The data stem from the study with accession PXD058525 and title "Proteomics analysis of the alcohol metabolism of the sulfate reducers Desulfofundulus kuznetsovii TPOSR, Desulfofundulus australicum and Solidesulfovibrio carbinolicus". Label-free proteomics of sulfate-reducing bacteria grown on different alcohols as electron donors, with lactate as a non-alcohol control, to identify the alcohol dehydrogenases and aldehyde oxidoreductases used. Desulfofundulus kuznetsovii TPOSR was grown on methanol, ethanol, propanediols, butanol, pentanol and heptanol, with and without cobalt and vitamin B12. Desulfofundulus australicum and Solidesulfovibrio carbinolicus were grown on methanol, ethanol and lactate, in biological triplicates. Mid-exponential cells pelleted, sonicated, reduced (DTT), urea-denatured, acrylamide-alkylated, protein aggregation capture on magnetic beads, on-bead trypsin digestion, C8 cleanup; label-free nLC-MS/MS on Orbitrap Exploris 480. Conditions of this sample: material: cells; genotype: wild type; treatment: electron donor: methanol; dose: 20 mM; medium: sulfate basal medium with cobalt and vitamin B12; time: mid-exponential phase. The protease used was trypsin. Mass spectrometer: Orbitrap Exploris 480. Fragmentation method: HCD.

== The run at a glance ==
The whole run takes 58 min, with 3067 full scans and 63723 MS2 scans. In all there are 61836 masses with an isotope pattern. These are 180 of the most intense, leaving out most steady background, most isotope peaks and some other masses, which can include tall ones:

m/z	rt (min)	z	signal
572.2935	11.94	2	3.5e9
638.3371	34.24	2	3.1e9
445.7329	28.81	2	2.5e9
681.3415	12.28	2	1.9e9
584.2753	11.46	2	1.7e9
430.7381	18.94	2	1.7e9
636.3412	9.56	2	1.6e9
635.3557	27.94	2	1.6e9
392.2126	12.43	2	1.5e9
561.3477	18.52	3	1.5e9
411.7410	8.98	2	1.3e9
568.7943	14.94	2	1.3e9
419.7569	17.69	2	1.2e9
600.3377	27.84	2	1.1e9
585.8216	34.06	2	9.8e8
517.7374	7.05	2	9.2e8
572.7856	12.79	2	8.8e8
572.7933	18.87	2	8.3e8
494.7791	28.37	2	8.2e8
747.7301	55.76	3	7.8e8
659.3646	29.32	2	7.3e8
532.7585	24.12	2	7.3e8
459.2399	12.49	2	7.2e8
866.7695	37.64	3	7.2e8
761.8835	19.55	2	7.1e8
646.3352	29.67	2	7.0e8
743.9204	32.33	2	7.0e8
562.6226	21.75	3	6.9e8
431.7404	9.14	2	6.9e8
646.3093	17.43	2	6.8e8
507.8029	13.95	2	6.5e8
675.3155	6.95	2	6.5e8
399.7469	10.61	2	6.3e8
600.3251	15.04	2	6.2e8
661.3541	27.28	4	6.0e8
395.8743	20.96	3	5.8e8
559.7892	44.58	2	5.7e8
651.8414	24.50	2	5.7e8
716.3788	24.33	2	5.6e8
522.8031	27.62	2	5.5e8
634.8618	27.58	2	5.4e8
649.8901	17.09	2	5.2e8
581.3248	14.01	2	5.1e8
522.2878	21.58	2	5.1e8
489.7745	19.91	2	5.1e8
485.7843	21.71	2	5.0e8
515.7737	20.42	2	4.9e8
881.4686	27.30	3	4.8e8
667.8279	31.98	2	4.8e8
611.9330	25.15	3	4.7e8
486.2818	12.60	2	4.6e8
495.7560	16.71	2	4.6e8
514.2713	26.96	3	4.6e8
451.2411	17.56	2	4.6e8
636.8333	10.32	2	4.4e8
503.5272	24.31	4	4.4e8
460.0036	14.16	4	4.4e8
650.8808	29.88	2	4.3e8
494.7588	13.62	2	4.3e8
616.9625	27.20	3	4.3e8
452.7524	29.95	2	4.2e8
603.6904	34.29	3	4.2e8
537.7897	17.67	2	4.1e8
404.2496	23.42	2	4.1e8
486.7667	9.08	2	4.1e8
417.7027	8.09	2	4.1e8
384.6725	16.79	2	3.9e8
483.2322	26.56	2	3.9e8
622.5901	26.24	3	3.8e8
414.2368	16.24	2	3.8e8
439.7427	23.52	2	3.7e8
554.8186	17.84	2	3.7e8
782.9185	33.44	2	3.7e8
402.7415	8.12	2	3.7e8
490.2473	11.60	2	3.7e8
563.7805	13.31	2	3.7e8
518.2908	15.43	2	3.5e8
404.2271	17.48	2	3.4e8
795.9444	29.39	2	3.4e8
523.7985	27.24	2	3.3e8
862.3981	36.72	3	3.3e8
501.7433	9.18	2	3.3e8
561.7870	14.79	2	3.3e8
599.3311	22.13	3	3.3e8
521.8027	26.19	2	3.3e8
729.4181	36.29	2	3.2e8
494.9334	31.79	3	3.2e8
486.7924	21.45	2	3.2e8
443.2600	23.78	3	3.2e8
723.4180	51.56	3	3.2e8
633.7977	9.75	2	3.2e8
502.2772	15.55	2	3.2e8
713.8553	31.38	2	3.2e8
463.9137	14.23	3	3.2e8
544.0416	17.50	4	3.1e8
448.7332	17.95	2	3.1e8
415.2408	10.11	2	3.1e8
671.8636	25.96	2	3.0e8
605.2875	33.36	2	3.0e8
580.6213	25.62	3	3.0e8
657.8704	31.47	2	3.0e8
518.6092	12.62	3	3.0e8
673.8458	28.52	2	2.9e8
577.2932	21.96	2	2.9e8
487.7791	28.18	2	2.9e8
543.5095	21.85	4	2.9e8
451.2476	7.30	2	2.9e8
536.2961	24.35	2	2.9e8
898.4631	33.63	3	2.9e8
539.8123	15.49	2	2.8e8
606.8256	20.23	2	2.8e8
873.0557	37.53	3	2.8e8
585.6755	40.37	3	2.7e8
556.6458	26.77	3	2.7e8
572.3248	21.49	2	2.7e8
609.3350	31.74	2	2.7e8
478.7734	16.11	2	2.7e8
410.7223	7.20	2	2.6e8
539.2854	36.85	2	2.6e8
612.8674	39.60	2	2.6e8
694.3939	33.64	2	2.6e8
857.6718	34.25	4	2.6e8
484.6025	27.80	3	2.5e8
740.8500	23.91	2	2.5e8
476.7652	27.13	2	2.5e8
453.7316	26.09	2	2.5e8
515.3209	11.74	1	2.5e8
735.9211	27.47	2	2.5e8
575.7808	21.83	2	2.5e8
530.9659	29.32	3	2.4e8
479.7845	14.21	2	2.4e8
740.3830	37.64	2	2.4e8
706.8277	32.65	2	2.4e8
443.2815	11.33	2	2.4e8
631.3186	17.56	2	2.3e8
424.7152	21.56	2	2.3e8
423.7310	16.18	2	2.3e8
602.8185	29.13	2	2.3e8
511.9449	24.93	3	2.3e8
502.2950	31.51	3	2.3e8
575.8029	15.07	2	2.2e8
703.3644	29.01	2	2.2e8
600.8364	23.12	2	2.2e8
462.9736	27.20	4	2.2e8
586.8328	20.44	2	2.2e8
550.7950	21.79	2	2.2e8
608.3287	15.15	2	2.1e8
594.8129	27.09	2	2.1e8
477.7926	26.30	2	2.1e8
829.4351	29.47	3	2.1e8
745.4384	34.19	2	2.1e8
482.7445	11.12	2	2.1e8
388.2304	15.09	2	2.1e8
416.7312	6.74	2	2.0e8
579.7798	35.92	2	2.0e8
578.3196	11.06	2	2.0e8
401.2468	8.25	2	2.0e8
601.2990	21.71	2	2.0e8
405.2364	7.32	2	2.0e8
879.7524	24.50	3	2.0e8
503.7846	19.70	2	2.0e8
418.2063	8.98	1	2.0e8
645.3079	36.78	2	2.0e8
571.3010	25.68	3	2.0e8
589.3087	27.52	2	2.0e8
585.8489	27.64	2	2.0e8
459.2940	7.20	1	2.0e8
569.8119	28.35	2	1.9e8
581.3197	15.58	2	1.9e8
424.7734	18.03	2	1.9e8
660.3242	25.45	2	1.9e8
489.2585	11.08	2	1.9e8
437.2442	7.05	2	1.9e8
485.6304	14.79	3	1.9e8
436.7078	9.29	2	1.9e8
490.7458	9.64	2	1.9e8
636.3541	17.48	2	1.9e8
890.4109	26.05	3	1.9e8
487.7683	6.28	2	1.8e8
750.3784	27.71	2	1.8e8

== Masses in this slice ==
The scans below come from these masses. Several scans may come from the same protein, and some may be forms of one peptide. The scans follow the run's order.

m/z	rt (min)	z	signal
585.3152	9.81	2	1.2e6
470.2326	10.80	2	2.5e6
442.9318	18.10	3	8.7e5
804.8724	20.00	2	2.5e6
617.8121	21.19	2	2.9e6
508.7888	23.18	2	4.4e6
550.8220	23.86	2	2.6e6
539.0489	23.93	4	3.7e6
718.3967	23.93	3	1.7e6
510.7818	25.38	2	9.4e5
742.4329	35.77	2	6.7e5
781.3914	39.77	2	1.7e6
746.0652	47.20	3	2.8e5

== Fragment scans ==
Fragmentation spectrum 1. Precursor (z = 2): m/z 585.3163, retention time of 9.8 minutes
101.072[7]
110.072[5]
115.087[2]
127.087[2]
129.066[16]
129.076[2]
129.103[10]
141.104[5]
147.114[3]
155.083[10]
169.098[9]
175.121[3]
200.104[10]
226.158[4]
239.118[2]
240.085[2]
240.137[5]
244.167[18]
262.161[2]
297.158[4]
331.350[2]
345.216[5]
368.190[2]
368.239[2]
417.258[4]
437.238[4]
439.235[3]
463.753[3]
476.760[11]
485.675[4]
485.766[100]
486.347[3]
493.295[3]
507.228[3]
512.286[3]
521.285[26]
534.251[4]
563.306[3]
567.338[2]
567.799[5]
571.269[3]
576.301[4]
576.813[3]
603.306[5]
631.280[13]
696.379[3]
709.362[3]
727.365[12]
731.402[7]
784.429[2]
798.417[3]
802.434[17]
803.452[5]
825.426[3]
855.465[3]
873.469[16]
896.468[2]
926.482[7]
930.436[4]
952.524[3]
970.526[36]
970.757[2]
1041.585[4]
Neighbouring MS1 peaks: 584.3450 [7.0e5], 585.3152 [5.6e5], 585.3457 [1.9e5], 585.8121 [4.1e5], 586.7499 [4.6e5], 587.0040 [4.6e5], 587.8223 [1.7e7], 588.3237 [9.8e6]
Explained peaks: -
Sequences that fit: unidentified

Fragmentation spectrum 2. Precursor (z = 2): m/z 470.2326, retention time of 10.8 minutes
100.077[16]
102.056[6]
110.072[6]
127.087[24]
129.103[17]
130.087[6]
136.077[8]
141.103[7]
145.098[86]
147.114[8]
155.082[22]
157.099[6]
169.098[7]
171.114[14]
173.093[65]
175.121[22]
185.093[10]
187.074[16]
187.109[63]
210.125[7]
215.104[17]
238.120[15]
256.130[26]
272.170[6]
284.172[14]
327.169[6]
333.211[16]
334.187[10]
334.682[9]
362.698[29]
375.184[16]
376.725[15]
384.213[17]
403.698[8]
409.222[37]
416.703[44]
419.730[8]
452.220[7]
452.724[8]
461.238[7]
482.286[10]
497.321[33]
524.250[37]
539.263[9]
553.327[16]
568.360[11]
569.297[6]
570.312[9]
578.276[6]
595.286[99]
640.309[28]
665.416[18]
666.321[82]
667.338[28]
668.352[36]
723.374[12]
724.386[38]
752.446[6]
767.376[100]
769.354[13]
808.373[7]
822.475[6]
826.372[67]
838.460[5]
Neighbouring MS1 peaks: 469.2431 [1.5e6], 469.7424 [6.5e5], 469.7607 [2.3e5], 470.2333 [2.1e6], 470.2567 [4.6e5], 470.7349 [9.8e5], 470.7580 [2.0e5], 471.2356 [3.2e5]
Explained peaks:
ion	m/z
y1	175.121
y3	409.222
y4	524.250
y5	595.286
y6	666.321
y7	767.376
b2	173.093
y7-H2O²⁺	375.184
b2-H2O	155.082
b3-H2O	256.130
b4-H2O	327.169
a2	145.098
int AD	187.074
imm Y	136.077
Sequences that fit:
  ATTAADAYR [99%]
Protein: ABC transporter substrate-binding protein (C3Y92_00210, A0A4P6HL09, Solidesulfovibrio carbinolicus)
Probable co-eluting peptide: TAVDAHGLR (2+, m/z 470.26): y4 482.286, y5 553.327, y6 668.352, y8 838.460

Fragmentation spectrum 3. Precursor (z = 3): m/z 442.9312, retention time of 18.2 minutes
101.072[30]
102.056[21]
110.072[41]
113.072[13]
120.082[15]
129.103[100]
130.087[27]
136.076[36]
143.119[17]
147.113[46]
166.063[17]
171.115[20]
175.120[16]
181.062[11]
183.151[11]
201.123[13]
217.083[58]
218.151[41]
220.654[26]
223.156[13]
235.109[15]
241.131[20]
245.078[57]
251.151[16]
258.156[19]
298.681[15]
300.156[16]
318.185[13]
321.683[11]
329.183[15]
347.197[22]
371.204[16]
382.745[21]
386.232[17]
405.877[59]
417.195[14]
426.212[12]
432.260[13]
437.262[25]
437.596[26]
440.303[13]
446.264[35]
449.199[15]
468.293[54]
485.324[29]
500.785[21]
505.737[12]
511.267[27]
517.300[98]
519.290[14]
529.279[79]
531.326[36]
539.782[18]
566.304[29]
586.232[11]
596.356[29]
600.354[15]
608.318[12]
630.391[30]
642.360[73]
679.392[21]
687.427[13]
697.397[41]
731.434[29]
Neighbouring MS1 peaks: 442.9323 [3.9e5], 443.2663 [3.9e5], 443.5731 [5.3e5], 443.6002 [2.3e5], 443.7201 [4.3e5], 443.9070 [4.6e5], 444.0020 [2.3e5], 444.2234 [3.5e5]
Explained peaks:
ion	m/z
y1	147.113
y2	218.151
y3	347.197
y4	446.264
y5	517.300
y6	630.391
y7	731.434
b2	258.156
b4	468.293
b5	596.356
b5²⁺	298.681
b6	697.397
y1-H2O	129.103
y1-NH3	130.087
y2-NH3	201.123
y3-H2O	329.183
b2-NH3	241.131
b6-H2O	679.392
b8-H2O²⁺	432.260
a4	440.303
precursor-NH3³⁺	437.262
int AVE	300.156
imm Q	101.072
imm E	102.056
precursor-NH3³⁺ iso1	437.596
Sequences that fit:
  TRPLQTLAVEAK [99%]
Protein: PTS sugar transporter subunit IIA (C3Y92_11930, A0A4P6HL75, Solidesulfovibrio carbinolicus)

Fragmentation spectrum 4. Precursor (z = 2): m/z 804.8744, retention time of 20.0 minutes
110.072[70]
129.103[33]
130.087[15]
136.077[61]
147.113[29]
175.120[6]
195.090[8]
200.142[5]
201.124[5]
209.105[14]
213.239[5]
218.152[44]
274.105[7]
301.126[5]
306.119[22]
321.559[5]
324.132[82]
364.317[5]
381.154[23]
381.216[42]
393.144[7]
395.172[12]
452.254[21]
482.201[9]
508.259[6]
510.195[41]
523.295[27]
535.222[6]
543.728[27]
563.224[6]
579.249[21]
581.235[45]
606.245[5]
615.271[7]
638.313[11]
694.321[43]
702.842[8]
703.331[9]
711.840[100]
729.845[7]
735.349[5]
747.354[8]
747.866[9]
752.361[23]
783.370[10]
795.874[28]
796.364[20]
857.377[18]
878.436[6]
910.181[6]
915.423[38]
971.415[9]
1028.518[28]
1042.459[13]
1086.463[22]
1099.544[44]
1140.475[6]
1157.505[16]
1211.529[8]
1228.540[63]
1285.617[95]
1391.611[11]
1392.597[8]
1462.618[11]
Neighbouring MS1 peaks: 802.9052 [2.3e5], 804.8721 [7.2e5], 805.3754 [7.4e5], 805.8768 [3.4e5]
Explained peaks:
ion	m/z
y1	147.113
y2	218.152
y3	381.216
y4	452.254
y5	523.295
y6	638.313
y7	752.361
y8	915.423
y9	1028.518
y10	1099.544
y12	1285.617
y13²⁺	711.840
y14²⁺	747.354
b3	324.132
b4	381.154
b5	510.195
b6	581.235
b7	694.321
b8	857.377
b9	971.415
b10	1086.463
b10²⁺	543.728
b11	1157.505
b11²⁺	579.249
b12	1228.540
b13	1391.611
b14	1462.618
y1-H2O	129.103
y1-NH3	130.087
y2-H2O	200.142
y2-NH3	201.124
y7-NH3	735.349
y13-H2O²⁺	702.842
y13-NH3²⁺	703.331
b3-H2O	306.119
b6-H2O	563.224
b10-NH3²⁺	535.222
b11-NH3	1140.475
b12-NH3²⁺	606.245
a5	482.201
precursor-H2O²⁺	795.874
precursor-NH3²⁺	796.364
int HG	195.090
int AH	209.105
int YND	393.144
int AHGE	395.172
imm H	110.072
imm Y	136.077
Sequences that fit:
  DAHGEALYNDAAYAK [99%]
Protein: ABC transporter substrate-binding protein (C3Y92_00210, A0A4P6HL09, Solidesulfovibrio carbinolicus)

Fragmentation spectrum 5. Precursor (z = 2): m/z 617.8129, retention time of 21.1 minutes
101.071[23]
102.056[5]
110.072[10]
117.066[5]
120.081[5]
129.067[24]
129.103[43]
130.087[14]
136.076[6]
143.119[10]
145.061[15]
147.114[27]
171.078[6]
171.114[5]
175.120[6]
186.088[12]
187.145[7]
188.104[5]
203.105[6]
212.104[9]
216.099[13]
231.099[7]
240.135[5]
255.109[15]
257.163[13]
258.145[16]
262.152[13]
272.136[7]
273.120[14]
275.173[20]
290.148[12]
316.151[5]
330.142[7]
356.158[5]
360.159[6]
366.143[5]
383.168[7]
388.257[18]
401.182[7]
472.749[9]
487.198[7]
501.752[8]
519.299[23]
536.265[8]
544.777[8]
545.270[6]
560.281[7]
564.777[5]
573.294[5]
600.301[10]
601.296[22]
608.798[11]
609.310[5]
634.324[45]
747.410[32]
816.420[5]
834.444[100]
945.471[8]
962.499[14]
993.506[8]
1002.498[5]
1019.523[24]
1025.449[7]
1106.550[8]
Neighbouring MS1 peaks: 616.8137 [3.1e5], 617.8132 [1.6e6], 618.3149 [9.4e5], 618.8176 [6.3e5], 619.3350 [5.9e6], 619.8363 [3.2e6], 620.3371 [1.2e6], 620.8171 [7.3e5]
Explained peaks:
ion	m/z
y1	147.114
y2	275.173
y3	388.257
y4	519.299
y5	634.324
y6	747.410
y7	834.444
y8	962.499
y9	1019.523
y10	1106.550
b2	129.067
b3	216.099
b4	273.120
b5	401.182
b7	601.296
y1-H2O	129.103
y1-NH3	130.087
y2-H2O	257.163
y2-NH3	258.145
y8-NH3	945.471
y8-H2O²⁺	472.749
y9-NH3	1002.498
y9-NH3²⁺	501.752
y10-H2O²⁺	544.777
y10-NH3²⁺	545.270
b4-H2O	255.109
b5-H2O	383.168
a2	101.071
a3	188.104
int GS-CO	117.066
int GS	145.061
int GQ	186.088
int SLD	316.151
int GSGQ	330.142
int LDM	360.159
Sequences that fit:
  AGSGQSLDMLQK [99%]
Protein: ABC transporter substrate-binding protein (C3Y92_00210, A0A4P6HL09, Solidesulfovibrio carbinolicus)

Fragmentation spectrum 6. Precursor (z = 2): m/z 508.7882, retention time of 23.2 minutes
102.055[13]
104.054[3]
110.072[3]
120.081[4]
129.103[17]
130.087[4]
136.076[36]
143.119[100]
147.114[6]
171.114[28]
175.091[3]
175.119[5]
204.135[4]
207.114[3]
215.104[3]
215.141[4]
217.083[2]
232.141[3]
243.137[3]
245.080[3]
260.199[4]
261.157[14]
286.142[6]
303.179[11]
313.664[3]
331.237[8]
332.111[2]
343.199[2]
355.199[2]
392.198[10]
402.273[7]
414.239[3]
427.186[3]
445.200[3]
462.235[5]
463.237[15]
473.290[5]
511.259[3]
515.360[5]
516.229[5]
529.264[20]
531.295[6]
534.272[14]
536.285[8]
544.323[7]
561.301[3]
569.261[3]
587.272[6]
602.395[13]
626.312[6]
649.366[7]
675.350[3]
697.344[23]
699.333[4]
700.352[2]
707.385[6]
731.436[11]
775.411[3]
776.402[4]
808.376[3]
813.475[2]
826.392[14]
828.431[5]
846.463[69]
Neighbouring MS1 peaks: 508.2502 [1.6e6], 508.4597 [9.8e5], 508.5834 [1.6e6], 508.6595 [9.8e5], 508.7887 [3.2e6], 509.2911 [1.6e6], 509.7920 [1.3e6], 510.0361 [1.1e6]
Explained peaks:
ion	m/z
y1	147.114
y2	260.199
y3	331.237
y4	402.273
y5	515.360
y6	602.395
y7	731.436
y8	846.463
b2	171.114
b3	286.142
y1-H2O	129.103
y1-NH3	130.087
a2	143.119
int VD	215.104
int ES	217.083
int DE	245.080
int DES	332.111
int SLAA	343.199
imm E	102.055
Sequences that fit:
  AVDESLAALK [99%]
Protein: PTS sugar transporter subunit IIA (C3Y92_11930, A0A4P6HL75, Solidesulfovibrio carbinolicus)
Probable co-eluting peptide: DGKIDPAEYAAMGGK (3+, m/z 508.25): y2 204.135, y3 261.157, y4 392.198, b4 414.239, y5 463.237, b5 529.264, y6 534.272, y7 697.344

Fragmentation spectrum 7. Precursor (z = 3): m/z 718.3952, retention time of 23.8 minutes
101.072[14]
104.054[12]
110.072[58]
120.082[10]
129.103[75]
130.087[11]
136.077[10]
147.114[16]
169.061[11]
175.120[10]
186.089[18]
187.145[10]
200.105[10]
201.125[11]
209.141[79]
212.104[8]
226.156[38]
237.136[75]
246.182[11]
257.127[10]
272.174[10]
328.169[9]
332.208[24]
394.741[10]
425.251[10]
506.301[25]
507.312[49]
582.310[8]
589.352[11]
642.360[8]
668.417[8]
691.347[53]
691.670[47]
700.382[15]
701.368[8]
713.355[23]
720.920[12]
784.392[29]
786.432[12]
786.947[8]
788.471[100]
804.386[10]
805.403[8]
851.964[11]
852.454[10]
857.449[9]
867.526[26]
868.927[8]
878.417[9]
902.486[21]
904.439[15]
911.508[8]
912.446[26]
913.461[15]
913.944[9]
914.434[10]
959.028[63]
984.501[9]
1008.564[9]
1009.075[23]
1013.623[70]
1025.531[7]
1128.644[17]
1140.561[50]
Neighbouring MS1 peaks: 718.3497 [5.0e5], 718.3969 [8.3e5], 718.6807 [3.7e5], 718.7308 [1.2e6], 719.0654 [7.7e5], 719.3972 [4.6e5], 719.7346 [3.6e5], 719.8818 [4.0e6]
Explained peaks:
ion	m/z
y1	147.114
y2	246.182
y4	506.301
y7	788.471
y7²⁺	394.741
y9	1013.623
y9²⁺	507.312
y10	1128.644
y13²⁺	720.920
y14²⁺	786.432
y15²⁺	851.964
y16²⁺	902.486
y17²⁺	959.028
y18²⁺	1008.564
b2	237.136
b5	582.310
b6	713.355
b7	784.392
b8	912.446
b9	1025.531
b10	1140.561
y1-H2O	129.103
y1-NH3	130.087
b3-H2O	332.208
a2	209.141
int AQ	200.105
int PK	226.156
int PGKPYV	642.360
imm Q	101.072
imm M	104.054
imm H	110.072
imm Y	136.077
Sequences that fit:
  HVLTMMAQLDPKPGKPYVK [99%]
Protein: Chemotaxis protein CheX (C3Y92_19280, A0A4P6HR95, Solidesulfovibrio carbinolicus)

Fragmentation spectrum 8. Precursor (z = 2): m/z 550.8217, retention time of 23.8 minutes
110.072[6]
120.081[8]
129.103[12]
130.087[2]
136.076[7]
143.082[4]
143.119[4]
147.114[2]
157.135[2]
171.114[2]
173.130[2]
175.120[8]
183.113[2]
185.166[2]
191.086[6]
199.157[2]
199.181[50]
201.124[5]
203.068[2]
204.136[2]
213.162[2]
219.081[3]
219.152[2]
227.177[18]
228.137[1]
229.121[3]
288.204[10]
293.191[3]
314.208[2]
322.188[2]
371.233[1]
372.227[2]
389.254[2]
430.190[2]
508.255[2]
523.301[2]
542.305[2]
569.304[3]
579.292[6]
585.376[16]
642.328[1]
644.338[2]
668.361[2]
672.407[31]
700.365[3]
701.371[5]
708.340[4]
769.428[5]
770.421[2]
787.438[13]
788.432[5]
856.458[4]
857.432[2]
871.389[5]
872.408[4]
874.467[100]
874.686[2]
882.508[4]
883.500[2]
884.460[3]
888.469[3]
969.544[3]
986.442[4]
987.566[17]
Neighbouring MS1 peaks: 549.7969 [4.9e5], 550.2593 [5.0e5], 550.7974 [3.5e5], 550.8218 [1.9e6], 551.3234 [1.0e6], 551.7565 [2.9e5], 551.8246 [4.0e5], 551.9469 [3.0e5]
Explained peaks:
ion	m/z
y1	175.120
y2	288.204
y3	389.254
y5	585.376
y5²⁺	293.191
y6	672.407
y7	787.438
y8	874.467
b2	227.177
b3	314.208
y3-NH3	372.227
y7-H2O	769.428
y8-H2O	856.458
y9-H2O	969.544
a2	199.181
precursor-NH3²⁺	542.305
int LS-CO	173.130
int LS-H2O	183.113
int LS	201.124
int SD	203.068
Sequences that fit:
  ILSDSPVTLR [99%]
Protein: RNA polymerase sigma factor (C3Y92_10115, A0A4P6HK86, Solidesulfovibrio carbinolicus)

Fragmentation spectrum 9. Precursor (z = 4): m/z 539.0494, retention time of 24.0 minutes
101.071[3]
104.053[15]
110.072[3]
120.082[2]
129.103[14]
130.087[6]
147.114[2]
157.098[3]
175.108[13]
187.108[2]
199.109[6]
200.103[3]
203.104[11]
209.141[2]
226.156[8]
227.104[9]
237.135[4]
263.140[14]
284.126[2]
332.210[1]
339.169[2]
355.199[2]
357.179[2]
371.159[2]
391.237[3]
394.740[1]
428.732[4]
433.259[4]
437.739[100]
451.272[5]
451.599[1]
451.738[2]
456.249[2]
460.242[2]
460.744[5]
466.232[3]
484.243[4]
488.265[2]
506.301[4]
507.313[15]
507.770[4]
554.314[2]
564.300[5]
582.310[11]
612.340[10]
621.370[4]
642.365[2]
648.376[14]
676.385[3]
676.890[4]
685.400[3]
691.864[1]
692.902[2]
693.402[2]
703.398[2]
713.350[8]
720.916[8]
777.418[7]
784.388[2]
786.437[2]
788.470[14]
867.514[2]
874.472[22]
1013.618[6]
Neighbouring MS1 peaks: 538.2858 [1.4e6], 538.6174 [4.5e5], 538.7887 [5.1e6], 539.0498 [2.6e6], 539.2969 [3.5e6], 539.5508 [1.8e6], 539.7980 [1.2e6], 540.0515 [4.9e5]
The same neutral mass as scan 7, at another charge and at about the same time. The peaks in common include that scan's y1, y4, y7, y7²⁺, y9, y9²⁺, y13²⁺ and y14²⁺.
Explained peaks:
ion	m/z
y1	147.114
y4	506.301
y7	788.470
y7²⁺	394.740
y9	1013.618
y9²⁺	507.313
y11²⁺	621.370
y12²⁺	685.400
y13²⁺	720.916
y14²⁺	786.437
b2	237.135
b4	451.272
b5	582.310
b6	713.350
b6²⁺	357.179
b7	784.388
y1-H2O	129.103
y1-NH3	130.087
y3-H2O	391.237
y12-NH3²⁺	676.890
b3-H2O	332.210
b4-H2O	433.259
b5-H2O	564.300
a2	209.141
a5	554.314
int PGKPYV	642.365
imm Q	101.071
imm M	104.053
imm H	110.072
Sequences that fit:
  HVLTMMAQLDPKPGKPYVK [99%]
Protein: Chemotaxis protein CheX (C3Y92_19280, A0A4P6HR95, Solidesulfovibrio carbinolicus)

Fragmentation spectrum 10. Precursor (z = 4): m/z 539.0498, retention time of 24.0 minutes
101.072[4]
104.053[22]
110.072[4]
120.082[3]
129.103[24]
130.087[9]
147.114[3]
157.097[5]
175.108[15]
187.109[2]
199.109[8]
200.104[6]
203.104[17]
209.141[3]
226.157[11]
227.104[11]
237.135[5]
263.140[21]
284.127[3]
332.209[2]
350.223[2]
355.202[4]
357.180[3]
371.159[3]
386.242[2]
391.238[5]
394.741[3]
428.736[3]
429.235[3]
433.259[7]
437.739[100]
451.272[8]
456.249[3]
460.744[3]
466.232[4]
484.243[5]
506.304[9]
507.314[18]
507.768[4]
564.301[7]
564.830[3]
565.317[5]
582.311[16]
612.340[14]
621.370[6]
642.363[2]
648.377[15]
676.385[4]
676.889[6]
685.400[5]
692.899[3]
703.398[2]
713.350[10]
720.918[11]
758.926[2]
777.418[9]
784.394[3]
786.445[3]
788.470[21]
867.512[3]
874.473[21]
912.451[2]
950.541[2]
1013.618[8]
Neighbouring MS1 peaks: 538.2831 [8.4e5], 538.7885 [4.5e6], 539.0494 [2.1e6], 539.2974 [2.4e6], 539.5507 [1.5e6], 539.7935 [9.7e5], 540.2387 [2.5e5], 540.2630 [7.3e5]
Same precursor as scan 9 and at about the same time. Recurring here: that scan's y7, y7²⁺, y9, y9²⁺, y11²⁺, y12²⁺, y13²⁺ and y14²⁺.
Explained peaks:
ion	m/z
y1	147.114
y4	506.304
y7	788.470
y7²⁺	394.741
y9	1013.618
y9²⁺	507.314
y10²⁺	564.830
y11²⁺	621.370
y12²⁺	685.400
y13²⁺	720.918
y14²⁺	786.445
b2	237.135
b3	350.223
b4	451.272
b5	582.311
b6	713.350
b6²⁺	357.180
b7	784.394
b8	912.451
y1-H2O	129.103
y1-NH3	130.087
y3-H2O	391.238
y12-H2O²⁺	676.385
y12-NH3²⁺	676.889
b3-H2O	332.209
b4-H2O	433.259
b5-H2O	564.301
a2	209.141
int PGKPYV	642.363
imm Q	101.072
imm M	104.053
imm H	110.072
Sequences that fit:
  HVLTMMAQLDPKPGKPYVK [99%]
Protein: Chemotaxis protein CheX (C3Y92_19280, A0A4P6HR95, Solidesulfovibrio carbinolicus)

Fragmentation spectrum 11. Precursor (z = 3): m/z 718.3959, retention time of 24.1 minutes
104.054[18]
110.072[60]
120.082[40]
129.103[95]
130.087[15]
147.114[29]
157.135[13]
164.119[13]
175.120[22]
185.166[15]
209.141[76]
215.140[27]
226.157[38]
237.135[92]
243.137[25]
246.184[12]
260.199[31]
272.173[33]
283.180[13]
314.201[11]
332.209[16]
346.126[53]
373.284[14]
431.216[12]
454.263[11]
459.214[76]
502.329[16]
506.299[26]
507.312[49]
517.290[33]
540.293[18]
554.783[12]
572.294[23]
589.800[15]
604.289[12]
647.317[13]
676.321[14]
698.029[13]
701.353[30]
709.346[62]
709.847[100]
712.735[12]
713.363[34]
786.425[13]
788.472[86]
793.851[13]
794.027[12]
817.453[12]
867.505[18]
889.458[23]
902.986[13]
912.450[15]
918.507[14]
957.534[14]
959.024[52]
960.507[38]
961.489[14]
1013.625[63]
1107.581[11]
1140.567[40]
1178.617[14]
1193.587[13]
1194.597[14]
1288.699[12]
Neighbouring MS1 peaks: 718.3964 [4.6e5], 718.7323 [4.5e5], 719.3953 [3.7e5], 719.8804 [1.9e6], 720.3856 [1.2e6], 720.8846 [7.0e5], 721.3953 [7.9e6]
The same precursor as scan 7 and at about the same time. Shared peaks include scan 7's y1, y2, y4, y7, y9, y9²⁺, y14²⁺ and y17²⁺.
Explained peaks:
ion	m/z
y1	147.114
y2	246.184
y4	506.299
y7	788.472
y9	1013.625
y9²⁺	507.312
y14²⁺	786.425
y17²⁺	959.024
b2	237.135
b6	713.363
b8	912.450
b10	1140.567
y1-H2O	129.103
y1-NH3	130.087
b3-H2O	332.209
a2	209.141
precursor-NH3³⁺	712.735
int KPG	283.180
imm M	104.054
imm H	110.072
Sequences that fit:
  HVLTMMAQLDPKPGKPYVK [90%]
Protein: Chemotaxis protein CheX (C3Y92_19280, A0A4P6HR95, Solidesulfovibrio carbinolicus)

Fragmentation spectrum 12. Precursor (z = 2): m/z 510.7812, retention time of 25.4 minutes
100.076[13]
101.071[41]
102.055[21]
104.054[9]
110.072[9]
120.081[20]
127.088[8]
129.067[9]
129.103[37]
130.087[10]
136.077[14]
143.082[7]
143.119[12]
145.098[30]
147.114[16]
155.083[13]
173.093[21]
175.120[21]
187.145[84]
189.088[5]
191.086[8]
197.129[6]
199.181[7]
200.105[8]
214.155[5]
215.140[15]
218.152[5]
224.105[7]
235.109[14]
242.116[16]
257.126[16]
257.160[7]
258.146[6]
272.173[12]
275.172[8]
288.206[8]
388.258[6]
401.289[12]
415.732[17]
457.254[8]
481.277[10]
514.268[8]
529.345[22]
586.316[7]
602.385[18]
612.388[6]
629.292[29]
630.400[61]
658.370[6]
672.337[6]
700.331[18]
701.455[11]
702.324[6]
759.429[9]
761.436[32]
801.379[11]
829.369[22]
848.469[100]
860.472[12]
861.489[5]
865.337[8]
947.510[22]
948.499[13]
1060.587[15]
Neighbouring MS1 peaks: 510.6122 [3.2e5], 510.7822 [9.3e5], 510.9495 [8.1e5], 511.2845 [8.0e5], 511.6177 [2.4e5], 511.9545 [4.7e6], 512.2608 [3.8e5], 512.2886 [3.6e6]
Explained peaks:
ion	m/z
y1	175.120
y2	288.206
y3	401.289
y4	529.345
y5	630.400
y6	761.436
y7	848.469
b2	173.093
y5-H2O	612.388
y7-H2O²⁺	415.732
b2-H2O	155.083
b3-H2O	242.116
a2	145.098
imm Q	101.071
imm M	104.054
Sequences that fit:
  ATSMTQLLR [99%]
Protein: Uncharacterized protein (C3Y92_19950, A0A4P6I616, Solidesulfovibrio carbinolicus)

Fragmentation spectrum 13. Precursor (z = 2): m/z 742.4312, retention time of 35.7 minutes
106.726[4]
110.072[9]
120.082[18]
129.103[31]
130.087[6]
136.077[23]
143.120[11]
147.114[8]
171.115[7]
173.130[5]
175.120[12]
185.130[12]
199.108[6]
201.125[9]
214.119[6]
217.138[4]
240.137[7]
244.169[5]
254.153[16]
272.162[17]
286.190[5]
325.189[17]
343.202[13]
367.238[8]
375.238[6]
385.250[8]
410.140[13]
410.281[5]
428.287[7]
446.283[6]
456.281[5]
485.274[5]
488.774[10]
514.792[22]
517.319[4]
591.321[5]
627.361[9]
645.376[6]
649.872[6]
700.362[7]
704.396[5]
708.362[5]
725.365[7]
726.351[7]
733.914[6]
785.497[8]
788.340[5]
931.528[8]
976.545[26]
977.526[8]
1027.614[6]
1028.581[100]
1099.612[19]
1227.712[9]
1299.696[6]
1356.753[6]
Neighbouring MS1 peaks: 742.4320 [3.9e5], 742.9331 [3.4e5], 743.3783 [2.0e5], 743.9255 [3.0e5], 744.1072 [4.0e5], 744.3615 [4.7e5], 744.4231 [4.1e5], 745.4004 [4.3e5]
Explained peaks:
ion	m/z
y1	175.120
y3	375.238
y5	517.319
y9	931.528
y10	1028.581
y10²⁺	514.792
y11	1099.612
b2	185.130
b3	272.162
b4	385.250
b5	456.281
b3-H2O	254.153
b4-H2O	367.238
a3	244.169
a5	428.287
precursor-NH3²⁺	733.914
int AV-CO	143.120
int AV	171.115
int LS-CO	173.130
int PT	199.108
int LS	201.125
int AAVT	343.202
Sequences that fit:
  ALSLAPTEALAAVTR [99%]
Protein: Uncharacterized protein (C3Y92_19950, A0A4P6I616, Solidesulfovibrio carbinolicus)

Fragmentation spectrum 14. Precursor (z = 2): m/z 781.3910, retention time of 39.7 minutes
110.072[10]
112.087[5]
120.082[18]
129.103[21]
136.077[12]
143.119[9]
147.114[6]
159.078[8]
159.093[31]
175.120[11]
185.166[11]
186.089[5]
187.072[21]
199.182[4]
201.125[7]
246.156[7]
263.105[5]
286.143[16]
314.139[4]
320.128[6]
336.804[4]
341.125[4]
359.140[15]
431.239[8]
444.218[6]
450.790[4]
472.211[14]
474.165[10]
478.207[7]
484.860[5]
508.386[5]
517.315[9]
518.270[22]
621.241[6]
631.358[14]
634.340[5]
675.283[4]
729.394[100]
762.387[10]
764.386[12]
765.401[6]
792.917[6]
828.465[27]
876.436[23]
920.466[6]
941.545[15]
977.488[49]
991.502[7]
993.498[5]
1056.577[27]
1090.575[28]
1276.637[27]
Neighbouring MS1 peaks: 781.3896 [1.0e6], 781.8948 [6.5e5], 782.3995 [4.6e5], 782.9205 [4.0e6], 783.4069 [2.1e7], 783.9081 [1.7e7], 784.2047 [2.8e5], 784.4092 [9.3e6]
Explained peaks:
ion	m/z
y1	175.120
y2	246.156
y4	431.239
y5	518.270
y6	631.358
y7	762.387
y8	876.436
y9	977.488
y10	1090.575
y12	1276.637
b2	187.072
b3	286.143
b5	472.211
a2	159.078
imm R-NH3	112.087
Sequences that fit:
  DAVGEITNMISGQAR [99%]
Protein: Chemotaxis protein CheX (C3Y92_19280, A0A4P6HR95, Solidesulfovibrio carbinolicus)

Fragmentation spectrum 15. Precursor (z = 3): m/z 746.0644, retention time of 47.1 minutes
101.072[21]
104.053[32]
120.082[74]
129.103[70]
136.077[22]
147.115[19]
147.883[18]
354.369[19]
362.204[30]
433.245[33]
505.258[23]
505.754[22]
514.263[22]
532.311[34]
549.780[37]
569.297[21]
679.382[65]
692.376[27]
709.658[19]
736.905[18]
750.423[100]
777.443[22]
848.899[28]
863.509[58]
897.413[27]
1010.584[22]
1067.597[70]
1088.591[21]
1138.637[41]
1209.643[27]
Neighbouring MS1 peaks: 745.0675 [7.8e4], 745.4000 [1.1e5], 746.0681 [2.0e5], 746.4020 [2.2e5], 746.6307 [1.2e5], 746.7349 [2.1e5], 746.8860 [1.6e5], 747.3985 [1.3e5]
Explained peaks:
ion	m/z
y1	147.115
y3	362.204
y4	433.245
y5	532.311
y6	679.382
y7	750.423
y8	863.509
y9	1010.584
y10	1067.597
y11	1138.637
b10²⁺	514.263
b11²⁺	549.780
y1-H2O	129.103
b9-NH3	897.413
b10-H2O²⁺	505.258
b10-NH3²⁺	505.754
a1	101.072
int PASELA	569.297
imm F	120.082
Sequences that fit:
  QTDGKPASELAAGFIAFVASQK [99%]
Protein: ABC transporter substrate-binding protein (C3Y92_00210, A0A4P6HL09, Solidesulfovibrio carbinolicus)

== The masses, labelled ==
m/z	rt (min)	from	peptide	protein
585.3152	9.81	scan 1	unknown	-
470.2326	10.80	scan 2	ATTAADAYR	ABC transporter substrate-binding protein (A0A4P6HL09)
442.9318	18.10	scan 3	TRPLQTLAVEAK	PTS sugar transporter subunit IIA (A0A4P6HL75)
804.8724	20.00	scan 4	DAHGEALYNDAAYAK	ABC transporter substrate-binding protein (A0A4P6HL09)
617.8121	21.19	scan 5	AGSGQSLDMLQK	ABC transporter substrate-binding protein (A0A4P6HL09)
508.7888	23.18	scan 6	AVDESLAALK	PTS sugar transporter subunit IIA (A0A4P6HL75)
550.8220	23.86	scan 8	ILSDSPVTLR	RNA polymerase sigma factor (A0A4P6HK86)
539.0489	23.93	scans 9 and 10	HVLTMMAQLDPKPGKPYVK	Chemotaxis protein CheX (A0A4P6HR95)
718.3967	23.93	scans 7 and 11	HVLTMMAQLDPKPGKPYVK	Chemotaxis protein CheX (A0A4P6HR95)
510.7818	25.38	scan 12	ATSMTQLLR	Uncharacterized protein (A0A4P6I616)
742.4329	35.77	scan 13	ALSLAPTEALAAVTR	Uncharacterized protein (A0A4P6I616)
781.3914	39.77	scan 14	DAVGEITNMISGQAR	Chemotaxis protein CheX (A0A4P6HR95)
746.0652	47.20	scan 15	QTDGKPASELAAGFIAFVASQK	ABC transporter substrate-binding protein (A0A4P6HL09)

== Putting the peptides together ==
- Scans 2, 4, 5 and 15: 4 peptides of ABC transporter substrate-binding protein (C3Y92_00210, A0A4P6HL09, Solidesulfovibrio carbinolicus). These scans cover residues 68-79, 128-136, 232-253 and 264-278 of its 281 residues.
- Scans 3 and 6: 2 peptides of PTS sugar transporter subunit IIA (C3Y92_11930, A0A4P6HL75, Solidesulfovibrio carbinolicus). These scans cover residues 49-58 and 113-124 of its 145 residues.
- Scans 7, 9, 10, 11 and 14: 2 peptides of Chemotaxis protein CheX (C3Y92_19280, A0A4P6HR95, Solidesulfovibrio carbinolicus). These scans cover residues 18-36 and 89-103 of its 155 residues.
- Scans 12 and 13: 2 peptides of Uncharacterized protein (C3Y92_19950, A0A4P6I616, Solidesulfovibrio carbinolicus). These scans cover residues 2-10 and 220-234 of its 437 residues.